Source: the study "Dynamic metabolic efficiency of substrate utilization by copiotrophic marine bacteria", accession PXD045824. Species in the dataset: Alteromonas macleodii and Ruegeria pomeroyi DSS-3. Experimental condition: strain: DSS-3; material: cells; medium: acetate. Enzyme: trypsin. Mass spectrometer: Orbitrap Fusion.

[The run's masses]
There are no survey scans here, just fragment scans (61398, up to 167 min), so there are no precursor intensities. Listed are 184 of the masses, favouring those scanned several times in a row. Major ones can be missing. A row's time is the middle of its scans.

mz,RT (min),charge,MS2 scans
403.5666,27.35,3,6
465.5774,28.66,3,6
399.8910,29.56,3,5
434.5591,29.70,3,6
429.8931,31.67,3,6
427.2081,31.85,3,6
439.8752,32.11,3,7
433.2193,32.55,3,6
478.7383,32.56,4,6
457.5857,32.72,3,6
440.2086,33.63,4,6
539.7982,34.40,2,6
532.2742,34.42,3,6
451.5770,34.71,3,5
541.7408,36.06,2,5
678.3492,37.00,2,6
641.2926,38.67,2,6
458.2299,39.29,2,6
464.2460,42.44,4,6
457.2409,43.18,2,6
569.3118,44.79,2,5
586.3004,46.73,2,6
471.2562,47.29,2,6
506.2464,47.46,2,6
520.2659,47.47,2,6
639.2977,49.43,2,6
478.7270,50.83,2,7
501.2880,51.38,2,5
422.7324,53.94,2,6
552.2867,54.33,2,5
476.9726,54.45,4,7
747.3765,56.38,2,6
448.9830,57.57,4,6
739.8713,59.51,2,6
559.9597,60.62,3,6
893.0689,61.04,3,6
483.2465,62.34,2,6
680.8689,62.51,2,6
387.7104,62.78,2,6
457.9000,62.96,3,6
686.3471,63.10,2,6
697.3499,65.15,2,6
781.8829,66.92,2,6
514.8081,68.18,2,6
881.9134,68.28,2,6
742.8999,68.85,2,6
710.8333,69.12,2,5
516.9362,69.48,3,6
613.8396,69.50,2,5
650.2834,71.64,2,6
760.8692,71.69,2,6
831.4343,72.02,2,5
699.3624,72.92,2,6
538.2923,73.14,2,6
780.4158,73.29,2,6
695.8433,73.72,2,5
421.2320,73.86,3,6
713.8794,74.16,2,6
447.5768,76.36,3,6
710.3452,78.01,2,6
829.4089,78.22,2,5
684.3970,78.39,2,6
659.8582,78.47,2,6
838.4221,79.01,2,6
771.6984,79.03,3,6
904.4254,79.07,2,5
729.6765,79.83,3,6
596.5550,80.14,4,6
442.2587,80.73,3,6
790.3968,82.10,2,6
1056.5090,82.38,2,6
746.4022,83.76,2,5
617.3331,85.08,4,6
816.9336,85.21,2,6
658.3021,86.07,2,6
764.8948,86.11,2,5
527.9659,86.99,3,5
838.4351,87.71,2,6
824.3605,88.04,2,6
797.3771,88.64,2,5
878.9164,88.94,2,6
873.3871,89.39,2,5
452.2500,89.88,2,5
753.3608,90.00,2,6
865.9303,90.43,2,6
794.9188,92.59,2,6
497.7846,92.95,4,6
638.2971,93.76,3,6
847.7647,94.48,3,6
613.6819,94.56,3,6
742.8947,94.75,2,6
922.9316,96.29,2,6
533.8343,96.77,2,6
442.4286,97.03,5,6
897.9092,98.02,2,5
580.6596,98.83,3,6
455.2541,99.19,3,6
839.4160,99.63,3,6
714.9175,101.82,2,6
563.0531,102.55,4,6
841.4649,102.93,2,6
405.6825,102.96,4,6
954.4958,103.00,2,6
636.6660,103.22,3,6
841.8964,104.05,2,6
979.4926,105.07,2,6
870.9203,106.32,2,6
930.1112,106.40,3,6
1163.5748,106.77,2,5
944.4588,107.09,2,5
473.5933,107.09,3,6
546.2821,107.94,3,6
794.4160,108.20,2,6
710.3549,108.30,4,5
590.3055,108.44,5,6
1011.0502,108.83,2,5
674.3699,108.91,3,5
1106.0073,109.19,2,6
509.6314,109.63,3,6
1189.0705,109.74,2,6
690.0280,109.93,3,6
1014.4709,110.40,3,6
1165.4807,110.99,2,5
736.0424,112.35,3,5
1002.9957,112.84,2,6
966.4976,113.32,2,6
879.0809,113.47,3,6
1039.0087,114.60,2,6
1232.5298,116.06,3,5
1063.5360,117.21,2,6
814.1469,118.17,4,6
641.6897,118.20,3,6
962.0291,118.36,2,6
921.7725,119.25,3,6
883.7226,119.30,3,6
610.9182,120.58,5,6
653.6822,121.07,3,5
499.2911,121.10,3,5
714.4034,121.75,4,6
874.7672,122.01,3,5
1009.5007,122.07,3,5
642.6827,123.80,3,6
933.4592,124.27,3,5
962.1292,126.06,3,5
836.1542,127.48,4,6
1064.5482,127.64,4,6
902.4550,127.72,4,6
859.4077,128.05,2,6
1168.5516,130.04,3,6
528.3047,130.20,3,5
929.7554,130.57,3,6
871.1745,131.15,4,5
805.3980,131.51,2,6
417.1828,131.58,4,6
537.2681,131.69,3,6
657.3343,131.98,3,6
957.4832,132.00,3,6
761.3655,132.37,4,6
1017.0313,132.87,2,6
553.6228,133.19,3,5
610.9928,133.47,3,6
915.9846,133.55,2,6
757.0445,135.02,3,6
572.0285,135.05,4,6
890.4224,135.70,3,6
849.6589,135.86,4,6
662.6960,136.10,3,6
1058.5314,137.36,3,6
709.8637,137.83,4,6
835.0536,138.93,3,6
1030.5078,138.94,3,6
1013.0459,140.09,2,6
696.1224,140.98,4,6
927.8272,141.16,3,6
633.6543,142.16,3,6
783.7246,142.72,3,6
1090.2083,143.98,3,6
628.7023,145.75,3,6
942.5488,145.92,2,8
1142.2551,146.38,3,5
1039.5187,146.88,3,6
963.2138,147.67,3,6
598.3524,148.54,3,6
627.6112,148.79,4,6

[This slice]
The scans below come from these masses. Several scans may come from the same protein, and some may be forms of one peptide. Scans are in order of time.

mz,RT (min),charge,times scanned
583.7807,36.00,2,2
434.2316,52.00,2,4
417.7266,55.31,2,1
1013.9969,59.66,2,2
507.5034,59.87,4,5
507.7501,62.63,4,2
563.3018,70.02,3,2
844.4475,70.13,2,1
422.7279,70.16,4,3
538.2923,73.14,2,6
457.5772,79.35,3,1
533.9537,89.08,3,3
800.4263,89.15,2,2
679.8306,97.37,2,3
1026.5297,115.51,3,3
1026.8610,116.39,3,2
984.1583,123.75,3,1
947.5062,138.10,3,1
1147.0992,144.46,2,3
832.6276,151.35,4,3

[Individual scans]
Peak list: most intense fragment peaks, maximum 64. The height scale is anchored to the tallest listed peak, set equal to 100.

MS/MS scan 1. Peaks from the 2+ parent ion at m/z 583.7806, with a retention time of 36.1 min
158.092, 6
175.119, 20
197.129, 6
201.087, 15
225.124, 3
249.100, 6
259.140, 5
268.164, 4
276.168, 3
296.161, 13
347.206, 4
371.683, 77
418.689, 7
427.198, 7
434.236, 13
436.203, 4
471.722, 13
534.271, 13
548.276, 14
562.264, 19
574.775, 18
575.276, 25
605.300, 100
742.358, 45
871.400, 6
Best match: (pyro)-QIAEHGNSATR (0.99)
Source protein: Putative glutamate--cysteine ligase 2 (SPO2209, Q5LRC0)
Assignments:
605.300	y6
371.683	y7++
742.358	y7
575.276	precursor-H2O++ M+1
175.119	y1
562.264	b5
574.775	precursor-H2O++
201.087	int(AE)
548.276	y5
534.271	a5
434.236	y4
296.161	b3
471.722	y9++
427.198	y8-H2O++
197.129	a2
871.400	y8
158.092	y1-NH3
259.140	y2-NH3
436.203	y8++
268.164	a3
347.206	y3
276.168	y2
225.124	b2

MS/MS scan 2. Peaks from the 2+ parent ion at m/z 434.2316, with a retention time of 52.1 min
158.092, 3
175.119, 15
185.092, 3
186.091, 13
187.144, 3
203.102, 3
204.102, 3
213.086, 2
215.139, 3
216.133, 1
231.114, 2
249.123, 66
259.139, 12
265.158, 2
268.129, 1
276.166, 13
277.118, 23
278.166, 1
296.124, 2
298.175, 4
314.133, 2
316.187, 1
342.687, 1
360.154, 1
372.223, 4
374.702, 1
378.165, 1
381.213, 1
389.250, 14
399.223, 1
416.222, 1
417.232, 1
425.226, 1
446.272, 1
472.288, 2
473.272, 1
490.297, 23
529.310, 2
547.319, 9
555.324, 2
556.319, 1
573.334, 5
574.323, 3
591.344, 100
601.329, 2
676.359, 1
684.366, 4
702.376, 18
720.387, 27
Best match: FETTITR (0.99)
Source protein: Citrate synthase (gltA, Q5LRH1)
Assignments:
591.344	y5
249.123	a2
720.387	y6
277.118	b2
490.297	y4
702.376	y6-H2O
175.119	y1
389.250	y3
276.166	y2
259.139	y2-NH3
573.334	y5-H2O
372.223	y3-NH3
298.175	int(TTI-H2O)
185.092	int(TT-H2O)
203.102	int(TT)
158.092	y1-NH3
574.323	y5-NH3
215.139	int(TI)
187.144	int(TI-CO)
472.288	y4-H2O
425.226	precursor-H2O++
378.165	b3
473.272	y4-NH3
417.232	int(TTIT)
360.154	b3-H2O
316.187	int(TTI)

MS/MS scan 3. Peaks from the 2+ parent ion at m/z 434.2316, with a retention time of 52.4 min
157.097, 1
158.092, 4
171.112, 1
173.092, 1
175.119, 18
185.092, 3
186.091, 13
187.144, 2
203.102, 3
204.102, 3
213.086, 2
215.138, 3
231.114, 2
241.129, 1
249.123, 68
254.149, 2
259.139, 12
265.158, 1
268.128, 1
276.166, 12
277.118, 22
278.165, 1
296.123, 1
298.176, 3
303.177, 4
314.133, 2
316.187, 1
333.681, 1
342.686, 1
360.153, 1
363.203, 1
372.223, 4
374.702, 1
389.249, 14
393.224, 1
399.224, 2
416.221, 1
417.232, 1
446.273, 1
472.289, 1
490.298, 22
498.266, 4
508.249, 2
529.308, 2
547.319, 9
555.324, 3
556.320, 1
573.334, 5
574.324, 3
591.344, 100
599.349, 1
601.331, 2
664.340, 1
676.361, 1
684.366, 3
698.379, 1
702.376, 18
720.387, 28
Same precursor as scan 2 and at about the same time. Shared peaks include scan 2's b2, y1, y2, y3, y4, y5 and y6.
Best match: FETTITR (0.99)
Source protein: Citrate synthase (gltA, Q5LRH1)
Assignments:
591.344	y5
249.123	a2
720.387	y6
490.298	y4
277.118	b2
702.376	y6-H2O
175.119	y1
389.249	y3
276.166	y2
259.139	y2-NH3
573.334	y5-H2O
372.223	y3-NH3
158.092	y1-NH3
185.092	int(TT-H2O)
215.138	int(TI)
203.102	int(TT)
298.176	int(TTI-H2O)
574.324	y5-NH3
187.144	int(TI-CO)
472.289	y4-H2O
417.232	int(TTIT)
316.187	int(TTI)
360.153	b3-H2O

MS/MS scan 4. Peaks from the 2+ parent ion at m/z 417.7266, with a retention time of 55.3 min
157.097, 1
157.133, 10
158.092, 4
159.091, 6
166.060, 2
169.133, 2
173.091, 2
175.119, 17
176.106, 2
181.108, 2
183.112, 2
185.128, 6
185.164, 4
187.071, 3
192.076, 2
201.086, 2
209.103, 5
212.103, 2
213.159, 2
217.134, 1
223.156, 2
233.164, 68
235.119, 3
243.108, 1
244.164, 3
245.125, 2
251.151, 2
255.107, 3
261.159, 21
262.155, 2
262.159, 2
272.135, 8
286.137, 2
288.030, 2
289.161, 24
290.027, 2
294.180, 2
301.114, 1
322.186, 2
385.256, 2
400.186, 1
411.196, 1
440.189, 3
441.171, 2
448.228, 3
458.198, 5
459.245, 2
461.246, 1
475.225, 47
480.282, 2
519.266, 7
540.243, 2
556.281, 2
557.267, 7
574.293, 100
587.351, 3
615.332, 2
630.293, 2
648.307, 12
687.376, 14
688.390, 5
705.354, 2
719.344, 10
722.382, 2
Best match: FLVGENR (0.99)
Source protein: Putative glutamate--cysteine ligase 2 (SPO2209, Q5LRC0)
Assignments:
574.293	y5
233.164	a2
475.225	y4
289.161	y2
261.159	b2
175.119	y1
687.376	y6
272.135	y2-NH3
557.267	y5-NH3
458.198	y4-NH3
185.164	int(LV-CO)
158.092	y1-NH3
187.071	int(GE)
286.137	int(VGE)
556.281	y5-H2O
213.159	int(LV)
301.114	int(GEN)
157.097	int(VG)

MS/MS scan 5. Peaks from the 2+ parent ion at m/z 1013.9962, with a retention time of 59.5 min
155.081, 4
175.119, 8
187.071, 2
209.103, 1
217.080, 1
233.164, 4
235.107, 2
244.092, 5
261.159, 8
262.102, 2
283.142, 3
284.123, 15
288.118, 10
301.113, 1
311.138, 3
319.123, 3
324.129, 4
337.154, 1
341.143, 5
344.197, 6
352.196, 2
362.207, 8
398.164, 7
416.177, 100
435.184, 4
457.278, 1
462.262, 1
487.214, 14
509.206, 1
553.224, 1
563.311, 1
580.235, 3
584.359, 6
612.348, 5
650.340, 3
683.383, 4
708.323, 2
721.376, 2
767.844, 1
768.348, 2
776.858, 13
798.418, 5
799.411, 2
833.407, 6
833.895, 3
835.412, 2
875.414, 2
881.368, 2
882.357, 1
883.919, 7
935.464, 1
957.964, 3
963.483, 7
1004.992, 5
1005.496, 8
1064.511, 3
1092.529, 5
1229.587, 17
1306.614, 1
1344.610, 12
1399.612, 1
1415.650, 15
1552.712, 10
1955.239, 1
Best match: IFTLHADHEQNASTSTVR (0.99)
Source protein: Citrate synthase (gltA, Q5LRH1)
Assignments:
1229.587	y11
1415.650	y13
776.858	y14++
1344.610	y12
1552.712	y14
175.119	y1
261.159	b2
362.207	b3
1005.496	precursor-NH3++
963.483	y9
883.919	y16++
344.197	b3-H2O
833.407	y15++
1092.529	y10
1004.992	precursor-H2O++
612.348	b5
798.418	b7
324.129	int(HAD)
683.383	b6
233.164	a2
1064.511	b9
650.340	y6
187.071	int(AD)
352.196	int(TLH)
768.348	y14-NH3++
835.412	y8
875.414	y16-NH3++
721.376	y7
708.323	y13++
1306.614	b11
462.262	y4
935.464	b8
457.278	b4-H2O
209.103	int(HA)
563.311	y5
509.206	int(HEQN)
767.844	y14-H2O++

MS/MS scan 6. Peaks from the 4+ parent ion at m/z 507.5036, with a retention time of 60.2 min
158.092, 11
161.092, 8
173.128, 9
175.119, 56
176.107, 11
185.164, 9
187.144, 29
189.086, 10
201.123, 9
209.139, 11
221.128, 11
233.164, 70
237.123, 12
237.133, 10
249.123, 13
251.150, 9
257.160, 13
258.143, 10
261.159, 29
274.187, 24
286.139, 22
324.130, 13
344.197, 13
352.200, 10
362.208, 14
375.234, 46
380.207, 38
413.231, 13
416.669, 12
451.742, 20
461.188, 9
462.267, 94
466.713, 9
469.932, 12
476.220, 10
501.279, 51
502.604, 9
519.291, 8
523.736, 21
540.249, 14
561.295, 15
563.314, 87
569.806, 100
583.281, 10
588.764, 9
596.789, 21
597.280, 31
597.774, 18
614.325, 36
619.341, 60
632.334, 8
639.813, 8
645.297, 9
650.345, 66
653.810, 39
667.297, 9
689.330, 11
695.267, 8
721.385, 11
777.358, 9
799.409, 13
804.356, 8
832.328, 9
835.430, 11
The same neutral mass as scan 5, in a different charge state. The peaks in common include scan 5's b2, b3, y1, y4, y5, y6, y7 and y8.
Best match: IFTLHADHEQNASTSTVR (0.99)
Source protein: Citrate synthase (gltA, Q5LRH1)
Assignments:
462.267	y4
563.314	y5
233.164	a2
650.345	y6
175.119	y1
375.234	y3
653.810	b11++
261.159	b2
274.187	y2
596.789	b10++
362.208	b3
257.160	y2-NH3
344.197	b3-H2O
324.130	int(HAD)
249.123	int(FT)
689.330	b12++
158.092	y1-NH3
221.128	int(FT-CO)
721.385	y7
835.430	y8
352.200	int(TLH)
189.086	int(ST)
201.123	int(TV)
173.128	int(TV-CO)
461.188	int(HADH)
645.297	b11-NH3++
251.150	int(LH)
632.334	y6-H2O
161.092	int(ST-CO)

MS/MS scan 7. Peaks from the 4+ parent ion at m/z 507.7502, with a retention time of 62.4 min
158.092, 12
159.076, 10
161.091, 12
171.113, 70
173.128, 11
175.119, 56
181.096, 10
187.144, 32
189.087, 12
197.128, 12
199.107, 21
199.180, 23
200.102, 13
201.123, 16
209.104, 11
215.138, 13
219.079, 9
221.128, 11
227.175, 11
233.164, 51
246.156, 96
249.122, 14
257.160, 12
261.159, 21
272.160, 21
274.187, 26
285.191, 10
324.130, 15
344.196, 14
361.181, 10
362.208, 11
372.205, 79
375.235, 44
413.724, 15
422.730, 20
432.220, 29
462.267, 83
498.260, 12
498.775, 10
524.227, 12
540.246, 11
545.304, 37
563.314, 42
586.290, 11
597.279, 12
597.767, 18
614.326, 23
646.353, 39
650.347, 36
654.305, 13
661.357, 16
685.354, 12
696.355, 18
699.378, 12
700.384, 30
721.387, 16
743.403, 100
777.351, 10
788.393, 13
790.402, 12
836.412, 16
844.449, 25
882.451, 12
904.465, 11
Compared with scan 6, the neutral mass is about 0.99 Da heavier. The peaks in common include scan 6's b3, y1, y2, y3, y4, y5, y6 and y7. Moved by the same mass, divided by the ion's charge: scan 6's b11++ to 654.305, y8 to 836.412.
Best match: IFTLHADHEQN(deam)ASTSTVR (0.90)
Source protein: Citrate synthase (gltA, Q5LRH1)
Assignments:
462.267	y4
175.119	y1
233.164	a2
375.235	y3
563.314	y5
545.304	y5-H2O
650.347	y6
274.187	y2
261.159	b2
836.412	y8
721.387	y7
324.130	int(HAD)
344.196	b3-H2O
654.305	b11++
257.160	y2-NH3
158.092	y1-NH3
362.208	b3
777.351	y14++

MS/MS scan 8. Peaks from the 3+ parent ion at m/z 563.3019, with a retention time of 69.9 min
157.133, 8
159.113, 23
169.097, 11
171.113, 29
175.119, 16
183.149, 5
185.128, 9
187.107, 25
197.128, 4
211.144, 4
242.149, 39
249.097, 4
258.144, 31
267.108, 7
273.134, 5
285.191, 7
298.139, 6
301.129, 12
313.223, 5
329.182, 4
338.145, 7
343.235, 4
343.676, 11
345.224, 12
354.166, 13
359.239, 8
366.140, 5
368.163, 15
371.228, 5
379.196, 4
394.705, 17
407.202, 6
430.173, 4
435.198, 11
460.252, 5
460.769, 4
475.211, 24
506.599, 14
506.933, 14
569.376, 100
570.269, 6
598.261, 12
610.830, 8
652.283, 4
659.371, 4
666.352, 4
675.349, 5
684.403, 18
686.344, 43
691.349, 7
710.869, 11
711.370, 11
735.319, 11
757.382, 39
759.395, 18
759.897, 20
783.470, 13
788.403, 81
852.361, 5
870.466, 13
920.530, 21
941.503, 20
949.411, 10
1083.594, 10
Best match: AVPAEHYHVDPILAR (0.99)
Source protein: Citrate synthase (gltA, Q5LRH1)
Assignments:
569.376	y5
171.113	b2
920.530	y8
759.897	y13++ M+1
759.395	y13++
684.403	y6
175.119	y1
506.933	y13+++ M+1
506.599	y13+++
783.470	y7
598.261	int(PAEHY)
735.319	int(PAEHYH)
435.198	int(PAEH)
711.370	y12++ M+1
710.869	y12++
1083.594	y9
359.239	y3
610.830	y10++
338.145	int(AEH)
285.191	y5++
298.139	int(PAE)
675.349	y11++
430.173	int(EHY)
460.769	y8++
666.352	y11-H2O++

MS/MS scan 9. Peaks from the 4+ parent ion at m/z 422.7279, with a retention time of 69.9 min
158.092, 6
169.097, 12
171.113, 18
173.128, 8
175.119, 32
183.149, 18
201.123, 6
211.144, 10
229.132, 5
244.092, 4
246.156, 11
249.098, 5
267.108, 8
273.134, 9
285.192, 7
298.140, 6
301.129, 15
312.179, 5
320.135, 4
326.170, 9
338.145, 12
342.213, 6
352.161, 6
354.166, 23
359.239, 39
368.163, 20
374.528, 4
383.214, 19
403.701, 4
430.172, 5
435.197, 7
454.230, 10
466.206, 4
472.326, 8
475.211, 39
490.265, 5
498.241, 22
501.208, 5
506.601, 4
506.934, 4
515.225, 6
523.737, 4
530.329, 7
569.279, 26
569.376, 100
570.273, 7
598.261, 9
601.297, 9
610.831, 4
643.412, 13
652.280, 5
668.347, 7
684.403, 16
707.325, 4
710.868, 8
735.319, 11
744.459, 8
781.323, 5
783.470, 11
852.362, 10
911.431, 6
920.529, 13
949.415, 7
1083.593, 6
Same neutral mass as scan 8, in a different charge state and at about the same time. Recurring here: that scan's y5++, y6, y7, y8, y9, y10++, y12++ and y13+++.
Best match: AVPAEHYHVDPILAR (0.99)
Source protein: Citrate synthase (gltA, Q5LRH1)
Assignments:
569.376	y5
359.239	y3
175.119	y1
171.113	b2
684.403	y6
920.529	y8
338.145	int(AEH)
246.156	y2
783.470	y7
735.319	int(PAEHYH)
598.261	int(PAEHY)
326.170	int(DPI)
472.326	y4
710.868	y12++
285.192	y5++
435.197	int(PAEH)
352.161	int(HVD)
1083.593	y9
515.225	int(YHVD)
158.092	y1-NH3
298.140	int(PAE)
342.213	y3-NH3
501.208	int(AEHY)
229.132	y2-NH3
430.172	int(EHY)
506.934	y13+++ M+1
506.601	y13+++
320.135	int(AEH-H2O)
610.831	y10++

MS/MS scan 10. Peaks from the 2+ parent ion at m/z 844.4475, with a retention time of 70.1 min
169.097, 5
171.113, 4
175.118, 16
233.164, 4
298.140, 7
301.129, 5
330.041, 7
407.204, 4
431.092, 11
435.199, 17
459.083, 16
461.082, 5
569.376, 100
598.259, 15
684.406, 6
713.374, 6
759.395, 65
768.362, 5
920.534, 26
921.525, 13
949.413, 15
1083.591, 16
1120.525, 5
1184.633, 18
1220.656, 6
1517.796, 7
Same neutral mass as scan 9, at another charge and at about the same time. Recurring here: scan 9's b2, y1, y5, y6, y8 and y9.
Best match: AVPAEHYHVDPILAR (0.99)
Source protein: Citrate synthase (gltA, Q5LRH1)
Assignments:
569.376	y5
759.395	y13++
920.534	y8
435.199	int(PAEH)
1083.591	y9
175.118	y1
598.259	int(PAEHY)
1517.796	y13
298.140	int(PAE)
684.406	y6
1220.656	y10
768.362	b7
301.129	int(HY)
169.097	int(PA)
171.113	b2

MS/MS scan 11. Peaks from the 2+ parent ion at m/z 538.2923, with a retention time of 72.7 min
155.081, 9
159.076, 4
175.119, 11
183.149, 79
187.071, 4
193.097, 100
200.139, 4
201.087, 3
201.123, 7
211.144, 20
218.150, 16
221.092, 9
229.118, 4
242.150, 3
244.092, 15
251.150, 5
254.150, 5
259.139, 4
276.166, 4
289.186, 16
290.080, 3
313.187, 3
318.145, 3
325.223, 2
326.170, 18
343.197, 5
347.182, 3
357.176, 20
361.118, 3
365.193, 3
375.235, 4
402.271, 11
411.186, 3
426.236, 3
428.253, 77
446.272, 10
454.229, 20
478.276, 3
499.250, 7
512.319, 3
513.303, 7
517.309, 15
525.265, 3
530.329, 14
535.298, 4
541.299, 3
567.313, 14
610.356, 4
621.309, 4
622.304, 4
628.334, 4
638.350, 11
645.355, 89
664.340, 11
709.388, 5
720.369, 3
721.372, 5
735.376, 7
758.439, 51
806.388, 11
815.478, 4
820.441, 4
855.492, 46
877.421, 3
Best match: GYPIDQLAAK (0.99)
Source protein: Citrate synthase (gltA, Q5LRH1)
Assignments:
193.097	a2
645.355	y6
183.149	int(PI-CO)
428.253	y8++
758.439	y7
855.492	y8
211.144	int(PI)
454.229	int(PIDQ)
357.176	int(IDQ)
326.170	int(PID)
289.186	y3
218.150	y2
244.092	int(DQ)
530.329	y5
567.313	int(PIDQL)
402.271	y4
638.350	int(PIDQLA)
221.092	b2
201.123	y2-NH3
513.303	y5-NH3
229.118	int(ID)
200.139	y2-H2O
628.334	y6-NH3
242.150	int(QL)
318.145	b3
313.187	int(QLA)

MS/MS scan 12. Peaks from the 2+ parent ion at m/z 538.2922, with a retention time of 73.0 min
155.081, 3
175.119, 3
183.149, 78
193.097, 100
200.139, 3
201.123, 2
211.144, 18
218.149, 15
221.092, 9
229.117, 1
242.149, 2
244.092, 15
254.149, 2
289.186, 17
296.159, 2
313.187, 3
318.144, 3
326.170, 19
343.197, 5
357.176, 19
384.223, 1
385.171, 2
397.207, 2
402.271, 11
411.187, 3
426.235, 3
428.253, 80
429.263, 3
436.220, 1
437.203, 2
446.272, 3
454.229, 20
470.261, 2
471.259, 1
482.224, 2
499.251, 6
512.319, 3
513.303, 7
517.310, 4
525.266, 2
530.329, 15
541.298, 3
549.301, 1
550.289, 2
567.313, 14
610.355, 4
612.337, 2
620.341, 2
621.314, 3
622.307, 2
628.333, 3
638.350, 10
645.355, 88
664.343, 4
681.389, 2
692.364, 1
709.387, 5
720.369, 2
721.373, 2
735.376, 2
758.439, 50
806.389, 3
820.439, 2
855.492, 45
Same precursor as scan 11 and at about the same time. Shared peaks include scan 11's y2, y3, y4, y5, y6, y7, y8 and y8++.
Best match: GYPIDQLAAK (0.99)
Source protein: Citrate synthase (gltA, Q5LRH1)
Assignments:
193.097	a2
645.355	y6
428.253	y8++
183.149	int(PI-CO)
758.439	y7
855.492	y8
454.229	int(PIDQ)
357.176	int(IDQ)
326.170	int(PID)
211.144	int(PI)
289.186	y3
218.149	y2
530.329	y5
244.092	int(DQ)
567.313	int(PIDQL)
402.271	y4
638.350	int(PIDQLA)
221.092	b2
513.303	y5-NH3
200.139	y2-H2O
318.144	b3
313.187	int(QLA)
628.333	y6-NH3
242.149	int(QL)
470.261	int(IDQL)
201.123	y2-NH3
384.223	int(QLAA)
229.117	int(ID)

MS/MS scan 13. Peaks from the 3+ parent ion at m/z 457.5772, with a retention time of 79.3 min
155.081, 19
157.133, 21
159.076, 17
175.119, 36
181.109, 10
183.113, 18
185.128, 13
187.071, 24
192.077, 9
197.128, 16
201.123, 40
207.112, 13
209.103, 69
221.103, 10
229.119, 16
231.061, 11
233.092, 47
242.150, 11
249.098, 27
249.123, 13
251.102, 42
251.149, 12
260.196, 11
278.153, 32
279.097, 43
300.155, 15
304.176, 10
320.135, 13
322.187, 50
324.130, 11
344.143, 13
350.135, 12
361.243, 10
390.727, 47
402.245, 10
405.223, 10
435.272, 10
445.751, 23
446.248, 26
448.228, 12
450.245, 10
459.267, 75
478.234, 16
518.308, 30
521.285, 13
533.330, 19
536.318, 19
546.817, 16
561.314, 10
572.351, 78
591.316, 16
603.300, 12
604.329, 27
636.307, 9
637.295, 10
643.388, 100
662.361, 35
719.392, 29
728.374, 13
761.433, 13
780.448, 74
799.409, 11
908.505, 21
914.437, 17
Best match: YDALQHALGGVAR (0.99)
Source protein: Putative glutamate--cysteine ligase 2 (SPO2209, Q5LRC0)
Assignments:
643.388	y7
572.351	y6
459.267	y5
780.448	y8
390.727	y8++
279.097	b2
251.102	a2
175.119	y1
604.329	y12++
908.505	y9
546.817	y11++
300.155	int(DAL)
350.135	b3
242.150	int(ALG)
450.245	int(ALQH)
402.245	y4
Probable second peptide in the scan: AHLLTIGETATIK (3+), giving b2 209.103, y2 260.196, b3 322.187, y3 361.243, b4 435.272, y5 533.330, b5 536.318, y7 719.392

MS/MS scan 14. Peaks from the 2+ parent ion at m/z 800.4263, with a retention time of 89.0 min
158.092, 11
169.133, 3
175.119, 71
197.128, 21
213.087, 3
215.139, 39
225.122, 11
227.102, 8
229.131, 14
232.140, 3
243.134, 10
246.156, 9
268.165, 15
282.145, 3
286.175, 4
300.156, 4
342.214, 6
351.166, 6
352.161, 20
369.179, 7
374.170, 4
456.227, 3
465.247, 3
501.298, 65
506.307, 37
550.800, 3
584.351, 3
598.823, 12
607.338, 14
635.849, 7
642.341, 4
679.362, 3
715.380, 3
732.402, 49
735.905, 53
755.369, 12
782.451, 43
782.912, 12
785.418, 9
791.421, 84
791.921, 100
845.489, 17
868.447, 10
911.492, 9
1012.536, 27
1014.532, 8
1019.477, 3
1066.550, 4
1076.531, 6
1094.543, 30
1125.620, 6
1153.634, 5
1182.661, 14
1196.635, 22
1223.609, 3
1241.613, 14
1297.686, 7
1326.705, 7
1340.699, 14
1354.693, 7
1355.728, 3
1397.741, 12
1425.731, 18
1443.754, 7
Best match: EIGSPDRIPEFIAR (0.99)
Source protein: Citrate synthase (gltA, Q5LRH1)
Assignments:
791.921	precursor-NH3++
791.421	precursor-H2O++
175.119	y1
501.298	y8++
735.905	y13++
732.402	y6
215.139	a2
506.307	y4
1094.543	b10
1196.635	y10-NH3
1425.731	b13
845.489	y7
607.338	y10++
1340.699	y12-NH3
1241.613	b11
229.131	y2-NH3
598.823	y10-NH3++
755.369	b7
1397.741	a13
158.092	y1-NH3
225.122	b2-H2O
243.134	b2
868.447	b8
246.156	y2
227.102	int(PE)
1354.693	b12
369.179	b4-H2O
1326.705	a12
342.214	y3-NH3
1076.531	b10-H2O
642.341	y11-NH3++
374.170	int(PEF)
1066.550	a10
300.156	b3
282.145	b3-H2O
1223.609	b11-H2O
213.087	int(PD)
679.362	y12++
715.380	y6-NH3
Probable second peptide in the scan: LTAMGITEPTPIQAR (2+), giving b3 286.175, y5 584.351, y7 782.451, y8 911.492, y9 1012.536, y10 1125.620

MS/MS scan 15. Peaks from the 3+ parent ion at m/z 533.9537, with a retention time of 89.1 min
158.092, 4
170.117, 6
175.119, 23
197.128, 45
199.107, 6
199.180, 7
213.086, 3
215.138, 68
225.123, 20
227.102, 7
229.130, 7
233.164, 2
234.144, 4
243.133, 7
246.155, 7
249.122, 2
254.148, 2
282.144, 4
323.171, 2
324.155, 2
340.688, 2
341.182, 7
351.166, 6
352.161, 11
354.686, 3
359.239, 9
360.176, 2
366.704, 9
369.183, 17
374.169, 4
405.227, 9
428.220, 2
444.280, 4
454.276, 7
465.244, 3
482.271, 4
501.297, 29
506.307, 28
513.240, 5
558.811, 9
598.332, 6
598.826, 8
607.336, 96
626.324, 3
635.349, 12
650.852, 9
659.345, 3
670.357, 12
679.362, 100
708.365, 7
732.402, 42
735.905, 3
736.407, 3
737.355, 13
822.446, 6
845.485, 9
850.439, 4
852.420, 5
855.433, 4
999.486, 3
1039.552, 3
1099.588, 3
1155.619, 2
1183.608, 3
The same neutral mass as scan 14, at another charge and at about the same time. The peaks in common include that scan's y2, y4, y6, y7, y8++, y10++, y12++ and y13++.
Best match: EIGSPDRIPEFIAR (0.99)
Source protein: Citrate synthase (gltA, Q5LRH1)
Assignments:
679.362	y12++
607.336	y10++
215.138	a2
732.402	y6
501.297	y8++
506.307	y4
175.119	y1
225.123	b2-H2O
737.355	b7-H2O
670.357	y12-H2O++
635.349	y5
650.852	y11++
359.239	y3
845.485	y7
366.704	y6++
558.811	y9++
598.826	y10-NH3++
246.155	y2
227.102	int(PE)
243.133	b2
708.365	int(PDRIPE)
229.130	y2-NH3
598.332	y10-H2O++
199.107	int(PE-CO)
374.169	int(PEF)
282.144	b3-H2O
850.439	b8-H2O
482.271	int(PDRI)
158.092	y1-NH3
213.086	int(PD)
736.407	y13++ M+1
735.905	y13++
1099.588	y9-NH3

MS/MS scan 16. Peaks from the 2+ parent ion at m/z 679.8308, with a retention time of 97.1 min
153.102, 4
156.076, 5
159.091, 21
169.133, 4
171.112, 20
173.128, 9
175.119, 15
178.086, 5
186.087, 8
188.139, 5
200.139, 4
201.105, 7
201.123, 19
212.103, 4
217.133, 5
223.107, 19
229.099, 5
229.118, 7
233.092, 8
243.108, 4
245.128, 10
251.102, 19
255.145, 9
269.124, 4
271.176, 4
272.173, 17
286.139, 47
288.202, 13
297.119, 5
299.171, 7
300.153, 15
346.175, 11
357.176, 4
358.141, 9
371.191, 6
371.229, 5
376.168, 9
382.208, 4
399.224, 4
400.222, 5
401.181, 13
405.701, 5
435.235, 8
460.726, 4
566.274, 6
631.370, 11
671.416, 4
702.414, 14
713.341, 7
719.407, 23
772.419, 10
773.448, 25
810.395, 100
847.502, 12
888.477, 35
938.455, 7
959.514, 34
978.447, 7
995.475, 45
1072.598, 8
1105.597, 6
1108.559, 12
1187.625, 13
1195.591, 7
Best match: YSIGQPFMYPR (0.99)
Source protein: Citrate synthase (gltA, Q5LRH1)
Assignments:
810.395	y6
995.475	y8
251.102	b2
223.107	a2
272.173	y2
175.119	y1
1108.559	y9
346.175	b3-H2O
255.145	y2-NH3
376.168	int(PFM)
435.235	y3
233.092	b2-H2O
299.171	int(IGQ)
713.341	y5
978.447	y8-NH3
1195.591	y10
938.455	y7
566.274	y4
405.701	y6++
357.176	y5++

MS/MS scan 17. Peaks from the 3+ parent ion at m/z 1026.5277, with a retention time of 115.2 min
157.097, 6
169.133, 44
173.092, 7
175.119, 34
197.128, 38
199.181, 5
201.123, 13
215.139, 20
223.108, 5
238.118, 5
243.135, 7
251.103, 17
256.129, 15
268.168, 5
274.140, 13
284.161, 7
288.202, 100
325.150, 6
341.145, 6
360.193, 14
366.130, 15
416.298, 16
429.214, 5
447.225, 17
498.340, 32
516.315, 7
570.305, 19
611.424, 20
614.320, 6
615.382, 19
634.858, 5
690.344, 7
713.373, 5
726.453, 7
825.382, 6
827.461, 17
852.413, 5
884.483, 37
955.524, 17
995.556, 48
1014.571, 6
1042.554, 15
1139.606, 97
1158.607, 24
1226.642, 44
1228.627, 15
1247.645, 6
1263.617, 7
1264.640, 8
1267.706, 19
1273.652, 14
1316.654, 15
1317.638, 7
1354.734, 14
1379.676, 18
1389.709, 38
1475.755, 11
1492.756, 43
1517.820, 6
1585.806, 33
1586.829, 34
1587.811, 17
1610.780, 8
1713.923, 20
Best match: KTATLSLNGQSYDLPVYSPSAGPDVIDIR (0.99)
Source protein: Citrate synthase (gltA, Q5LRH1)
Assignments:
288.202	y2
1139.606	y11
169.133	int(PV-CO)
1226.642	y12
1492.756	b14
1389.709	y13
197.128	int(PV)
884.483	y8
175.119	y1
1585.806	y15
215.139	int(TL)
615.382	y5
570.305	y11++
1379.676	b13
251.103	int(SY)
447.225	int(PVYS)
827.461	y7
955.524	y9
366.130	int(SYD)
1042.554	y10
256.129	int(PSA)
360.193	int(PVY)
274.140	int(TAT)
201.123	int(LS)
1475.755	b14-NH3
1264.640	b12
173.092	int(TA)
690.344	b13++
516.315	y4
284.161	b3-NH3
341.145	int(AGPD)
1014.571	b10
713.373	y6-NH3
223.108	int(SY-CO)
238.118	int(PSA-H2O)

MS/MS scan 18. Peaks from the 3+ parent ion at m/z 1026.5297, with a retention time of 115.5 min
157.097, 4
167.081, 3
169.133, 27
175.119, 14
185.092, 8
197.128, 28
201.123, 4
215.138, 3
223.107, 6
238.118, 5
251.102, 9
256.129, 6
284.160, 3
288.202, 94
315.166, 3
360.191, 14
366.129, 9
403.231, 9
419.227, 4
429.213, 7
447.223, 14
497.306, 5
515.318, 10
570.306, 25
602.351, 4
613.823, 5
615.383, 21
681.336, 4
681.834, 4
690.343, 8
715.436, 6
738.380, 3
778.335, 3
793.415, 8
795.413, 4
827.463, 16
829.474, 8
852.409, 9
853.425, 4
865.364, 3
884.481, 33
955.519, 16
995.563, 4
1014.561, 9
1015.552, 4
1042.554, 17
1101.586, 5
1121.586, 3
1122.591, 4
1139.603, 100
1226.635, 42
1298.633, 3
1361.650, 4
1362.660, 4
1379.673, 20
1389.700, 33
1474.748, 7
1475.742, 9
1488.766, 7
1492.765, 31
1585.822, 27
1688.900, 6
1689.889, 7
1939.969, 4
The same precursor as scan 17 and at about the same time. The peaks in common include that scan's y8, y9, y10, y11, y11++, y12, y13 and y15.
Best match: KTATLSLNGQSYDLPVYSPSAGPDVIDIR (0.99)
Source protein: Citrate synthase (gltA, Q5LRH1)
Assignments:
1139.603	y11
288.202	y2
1226.635	y12
1389.700	y13
884.481	y8
1492.765	b14
197.128	int(PV)
169.133	int(PV-CO)
1585.822	y15
570.306	y11++
615.383	y5
1379.673	b13
1042.554	y10
955.519	y9
827.463	y7
447.223	int(PVYS)
360.191	int(PVY)
175.119	y1
515.318	b5
366.129	int(SYD)
251.102	int(SY)
403.231	y3
1014.561	b10
1475.742	b14-NH3
829.474	b8
690.343	b13++
185.092	int(SP)
793.415	y15++
1474.748	b14-H2O
1689.889	b16 M+1
1488.766	y14
1688.900	b16
256.129	int(PSA)
223.107	int(SY-CO)
715.436	b7
238.118	int(PSA-H2O)
1101.586	b11
497.306	b5-H2O
613.823	y12++
681.834	b13-NH3++
1362.660	b13-NH3
201.123	int(LS)
681.336	b13-H2O++
602.351	b6
157.097	int(SP-CO)
795.413	b15++
1122.591	y11-H2O M+1
167.081	int(SP-H2O)
1121.586	y11-H2O
215.138	int(TL)
315.166	int(SLN)
284.160	b3-NH3

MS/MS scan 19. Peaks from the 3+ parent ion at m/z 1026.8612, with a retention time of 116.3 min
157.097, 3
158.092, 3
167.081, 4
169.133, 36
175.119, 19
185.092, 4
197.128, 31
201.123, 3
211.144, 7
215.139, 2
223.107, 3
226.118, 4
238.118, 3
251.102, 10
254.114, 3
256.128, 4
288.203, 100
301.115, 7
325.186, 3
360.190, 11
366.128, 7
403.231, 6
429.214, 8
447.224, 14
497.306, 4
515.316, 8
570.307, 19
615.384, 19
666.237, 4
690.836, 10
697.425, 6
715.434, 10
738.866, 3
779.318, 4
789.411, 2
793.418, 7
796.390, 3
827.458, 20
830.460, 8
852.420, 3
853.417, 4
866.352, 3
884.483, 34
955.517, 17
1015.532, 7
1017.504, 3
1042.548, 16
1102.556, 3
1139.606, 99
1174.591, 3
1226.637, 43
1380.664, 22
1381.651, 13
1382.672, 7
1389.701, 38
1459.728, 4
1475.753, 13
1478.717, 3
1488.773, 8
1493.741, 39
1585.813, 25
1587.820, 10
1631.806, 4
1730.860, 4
Against scan 18, the neutral mass is about 0.99 Da heavier. The peaks in common include scan 18's y10, y11, y11++, y12, y13, y14, y15 and y15++. Shifted by that mass, divided by the ion's charge: that scan's b8 to 830.460, b11 to 1102.556, b13 to 1380.664, b13++ to 690.836, b14 to 1493.741.
Best match: KTATLSLN(deam)GQSYDLPVYSPSAGPDVIDIR (0.99)
Source protein: Citrate synthase (gltA, Q5LRH1)
Assignments:
288.203	y2
1139.606	y11
1226.637	y12
1493.741	b14
1389.701	y13
169.133	int(PV-CO)
884.483	y8
197.128	int(PV)
1585.813	y15
1380.664	b13
827.458	y7
615.384	y5
175.119	y1
570.307	y11++
955.517	y9
1042.548	y10
447.224	int(PVYS)
1475.753	y28++
360.190	int(PVY)
251.102	int(SY)
715.434	b7
690.836	b13++
515.316	b5
830.460	b8
1488.773	y14
366.128	int(SYD)
793.418	y15++
1015.532	b10
211.144	int(LP)
301.115	int(N(deam)GQ)
403.231	y3
697.425	b7-H2O
256.128	int(PSA)
185.092	int(SP)
226.118	int(AGP)
167.081	int(SP-H2O)
497.306	b5-H2O
1102.556	b11
238.118	int(PSA-H2O)
738.866	b14-NH3++
223.107	int(SY-CO)
157.097	int(SP-CO)
158.092	y1-NH3
201.123	int(LS)
215.139	int(TL)

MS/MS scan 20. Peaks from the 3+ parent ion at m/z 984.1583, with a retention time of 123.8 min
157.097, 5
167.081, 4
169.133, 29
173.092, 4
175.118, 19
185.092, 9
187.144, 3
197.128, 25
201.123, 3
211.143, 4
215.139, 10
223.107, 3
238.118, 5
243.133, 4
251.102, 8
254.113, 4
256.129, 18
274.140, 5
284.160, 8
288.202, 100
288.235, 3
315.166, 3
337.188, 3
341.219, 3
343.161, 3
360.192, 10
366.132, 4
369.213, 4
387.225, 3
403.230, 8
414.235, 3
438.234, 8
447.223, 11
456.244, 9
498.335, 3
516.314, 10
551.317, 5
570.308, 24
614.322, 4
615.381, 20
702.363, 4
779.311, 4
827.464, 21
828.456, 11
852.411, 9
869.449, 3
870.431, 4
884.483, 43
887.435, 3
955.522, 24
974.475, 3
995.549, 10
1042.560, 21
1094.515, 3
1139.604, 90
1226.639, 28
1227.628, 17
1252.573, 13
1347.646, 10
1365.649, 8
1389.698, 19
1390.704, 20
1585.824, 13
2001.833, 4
Against scan 19, the neutral mass is about 128.11 Da lighter. Recurring here: scan 19's y8, y9, y10, y11, y11++, y12, y13 and y15. Shifted by that mass: scan 19's b8 to 702.363 (b7 here), b10 to 887.435 (b9 here), b13 to 1252.573 (b12 here), b14 to 1365.649 (b13 here).
Best match: TATLSLN(deam)GQSYDLPVYSPSAGPDVIDIR (0.98)
Source protein: Citrate synthase (gltA, Q5LRH1)
Assignments:
288.202	y2
1139.604	y11
884.483	y8
169.133	int(PV-CO)
1226.639	y12
197.128	int(PV)
570.308	y11++
955.522	y9
827.464	y7
1042.560	y10
615.381	y5
1390.704	y13 M+1
1389.698	y13
175.118	y1
256.129	b3-H2O
1585.824	y15
1252.573	b12
447.223	int(PVYS)
215.139	int(TL)
360.192	int(PVY)
516.314	y4
1347.646	b13-H2O
185.092	int(SP)
456.244	b5-H2O
251.102	int(SY)
1365.649	b13
403.230	y3
157.097	int(SP-CO)
274.140	b3
173.092	b2
369.213	b4-H2O
702.363	b7
211.143	int(LP)
167.081	int(SP-H2O)
366.132	int(SYD)
870.431	b9-NH3
223.107	int(SY-CO)
887.435	b9
974.475	b10
414.235	y7++
201.123	int(LS)
387.225	b4
187.144	int(TL-CO)
343.161	int(SPSA)

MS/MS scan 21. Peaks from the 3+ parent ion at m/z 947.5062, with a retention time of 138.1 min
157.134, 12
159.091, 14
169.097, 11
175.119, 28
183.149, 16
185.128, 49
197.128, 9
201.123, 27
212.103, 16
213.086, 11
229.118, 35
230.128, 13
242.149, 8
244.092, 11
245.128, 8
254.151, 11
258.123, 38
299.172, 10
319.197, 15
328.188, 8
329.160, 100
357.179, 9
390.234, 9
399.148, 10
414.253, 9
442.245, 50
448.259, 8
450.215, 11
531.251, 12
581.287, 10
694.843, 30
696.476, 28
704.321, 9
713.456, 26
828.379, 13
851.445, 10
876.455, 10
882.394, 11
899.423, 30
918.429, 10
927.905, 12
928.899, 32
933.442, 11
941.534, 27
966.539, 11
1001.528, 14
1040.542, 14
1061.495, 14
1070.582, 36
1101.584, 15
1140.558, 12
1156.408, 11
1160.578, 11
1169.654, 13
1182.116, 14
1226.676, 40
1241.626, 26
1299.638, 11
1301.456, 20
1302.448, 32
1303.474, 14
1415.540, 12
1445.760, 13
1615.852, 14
Best match: ATVMKQSADEVLDLLGVENNPILATAK (0.90)
Source protein: Citrate synthase (gltA, Q5LRH1)
Assignments:
1226.676	y12
1070.582	y10
694.843	b13++
201.123	y2-NH3
941.534	y9
713.456	y7
319.197	y3
1061.495	b10
1169.654	y11
531.251	b10++
254.151	b3-H2O
1160.578	b11
390.234	y4
414.253	y8++
328.188	int(VLD)

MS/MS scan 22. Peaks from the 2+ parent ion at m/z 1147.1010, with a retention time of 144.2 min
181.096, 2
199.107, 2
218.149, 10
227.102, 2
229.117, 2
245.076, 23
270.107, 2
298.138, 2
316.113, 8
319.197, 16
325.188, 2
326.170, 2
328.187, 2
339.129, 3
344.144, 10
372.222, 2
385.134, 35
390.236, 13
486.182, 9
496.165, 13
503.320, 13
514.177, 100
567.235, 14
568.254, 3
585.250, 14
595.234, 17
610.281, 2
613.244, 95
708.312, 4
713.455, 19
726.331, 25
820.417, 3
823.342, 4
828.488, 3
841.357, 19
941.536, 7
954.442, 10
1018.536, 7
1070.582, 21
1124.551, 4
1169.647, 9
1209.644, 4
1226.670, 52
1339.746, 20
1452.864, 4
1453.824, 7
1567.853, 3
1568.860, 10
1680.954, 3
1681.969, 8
Compared with scan 21, this peptide measures about 547.31 Da lighter. Shared peaks include that scan's y3, y4, y7, y9, y10, y11 and y12. Moved by the same mass: that scan's b10 to 514.177 (b5 here).
Best match: (pyro)-QSADEVLDLLGVENNPILATAK (0.99)
Source protein: Citrate synthase (gltA, Q5LRH1)
Assignments:
514.177	b5
613.244	b6
1226.670	y12
385.134	b4
726.331	b7
245.076	int(DE)
1070.582	y10
1339.746	y13
841.357	b8
713.455	y7
595.234	b6-H2O
319.197	y3
585.250	a6
390.236	y4
496.165	b5-H2O
503.320	y5
218.149	y2
954.442	b9
344.144	int(DEV)
1169.647	y11
486.182	a5
316.113	int(ADE)
941.536	y9
708.312	b7-H2O
823.342	b8-H2O
1209.644	y12-NH3
1124.551	b11
1567.853	y15
1680.954	y16
328.187	int(VLD)
372.222	y4-H2O
229.117	int(EV)
325.188	int(NPI)
270.107	b3

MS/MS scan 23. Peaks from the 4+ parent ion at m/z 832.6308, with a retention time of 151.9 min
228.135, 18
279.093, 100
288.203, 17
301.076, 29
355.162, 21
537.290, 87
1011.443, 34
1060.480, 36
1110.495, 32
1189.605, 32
Best match: DAHPMATMVGVVGAMSAFYHDSTDIADPHQR (0.60); else something else (0.40)
Source protein: Citrate synthase (gltA, Q5LRH1), if the peptide is right
Assignments:
537.290	y4
1011.443	b10
1110.495	b11
228.135	int(VGA)

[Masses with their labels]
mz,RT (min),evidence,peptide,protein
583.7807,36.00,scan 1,(pyro)-QIAEHGNSATR,SPO2209
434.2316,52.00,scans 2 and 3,FETTITR,gltA
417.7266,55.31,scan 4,FLVGENR,SPO2209
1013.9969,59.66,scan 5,IFTLHADHEQNASTSTVR,gltA
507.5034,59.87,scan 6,IFTLHADHEQNASTSTVR,gltA
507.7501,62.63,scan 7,IFTLHADHEQN(deam)ASTSTVR,gltA
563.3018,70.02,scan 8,AVPAEHYHVDPILAR,gltA
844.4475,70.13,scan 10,AVPAEHYHVDPILAR,gltA
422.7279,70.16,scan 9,AVPAEHYHVDPILAR,gltA
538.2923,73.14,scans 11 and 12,GYPIDQLAAK,gltA
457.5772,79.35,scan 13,YDALQHALGGVAR,SPO2209
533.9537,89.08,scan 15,EIGSPDRIPEFIAR,gltA
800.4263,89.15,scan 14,EIGSPDRIPEFIAR,gltA
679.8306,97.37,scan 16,YSIGQPFMYPR,gltA
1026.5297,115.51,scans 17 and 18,KTATLSLNGQSYDLPVYSPSAGPDVIDIR,gltA
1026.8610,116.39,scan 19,KTATLSLN(deam)GQSYDLPVYSPSAGPDVIDIR,gltA
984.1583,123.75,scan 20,TATLSLN(deam)GQSYDLPVYSPSAGPDVIDIR,gltA
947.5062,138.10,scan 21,ATVMKQSADEVLDLLGVENNPILATAK,gltA
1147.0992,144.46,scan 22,(pyro)-QSADEVLDLLGVENNPILATAK,gltA
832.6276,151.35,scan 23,DAHPMATMVGVVGAMSAFYHDSTDIADPHQR (uncertain),"gltA, if the peptide is right"

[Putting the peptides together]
- Scans 1, 4 and 13: 3 peptides of Putative glutamate--cysteine ligase 2 (SPO2209, Q5LRC0). These scans cover residues 121-133, 285-291 and 343-353 of its 384 residues.
- Scans 2, 3, 5, 6, 7, 8, 9, 10, 11, 12, 14, 15, 16, 17, 18, 19, 20, 21 and 22: 10 peptides of Citrate synthase (gltA, Q5LRH1). These scans cover residues 6-34, 73-82, 106-112, 181-191, 206-220, 225-242, 280-293 and 318-344 of its 431 residues. Scan 23 may belong here too.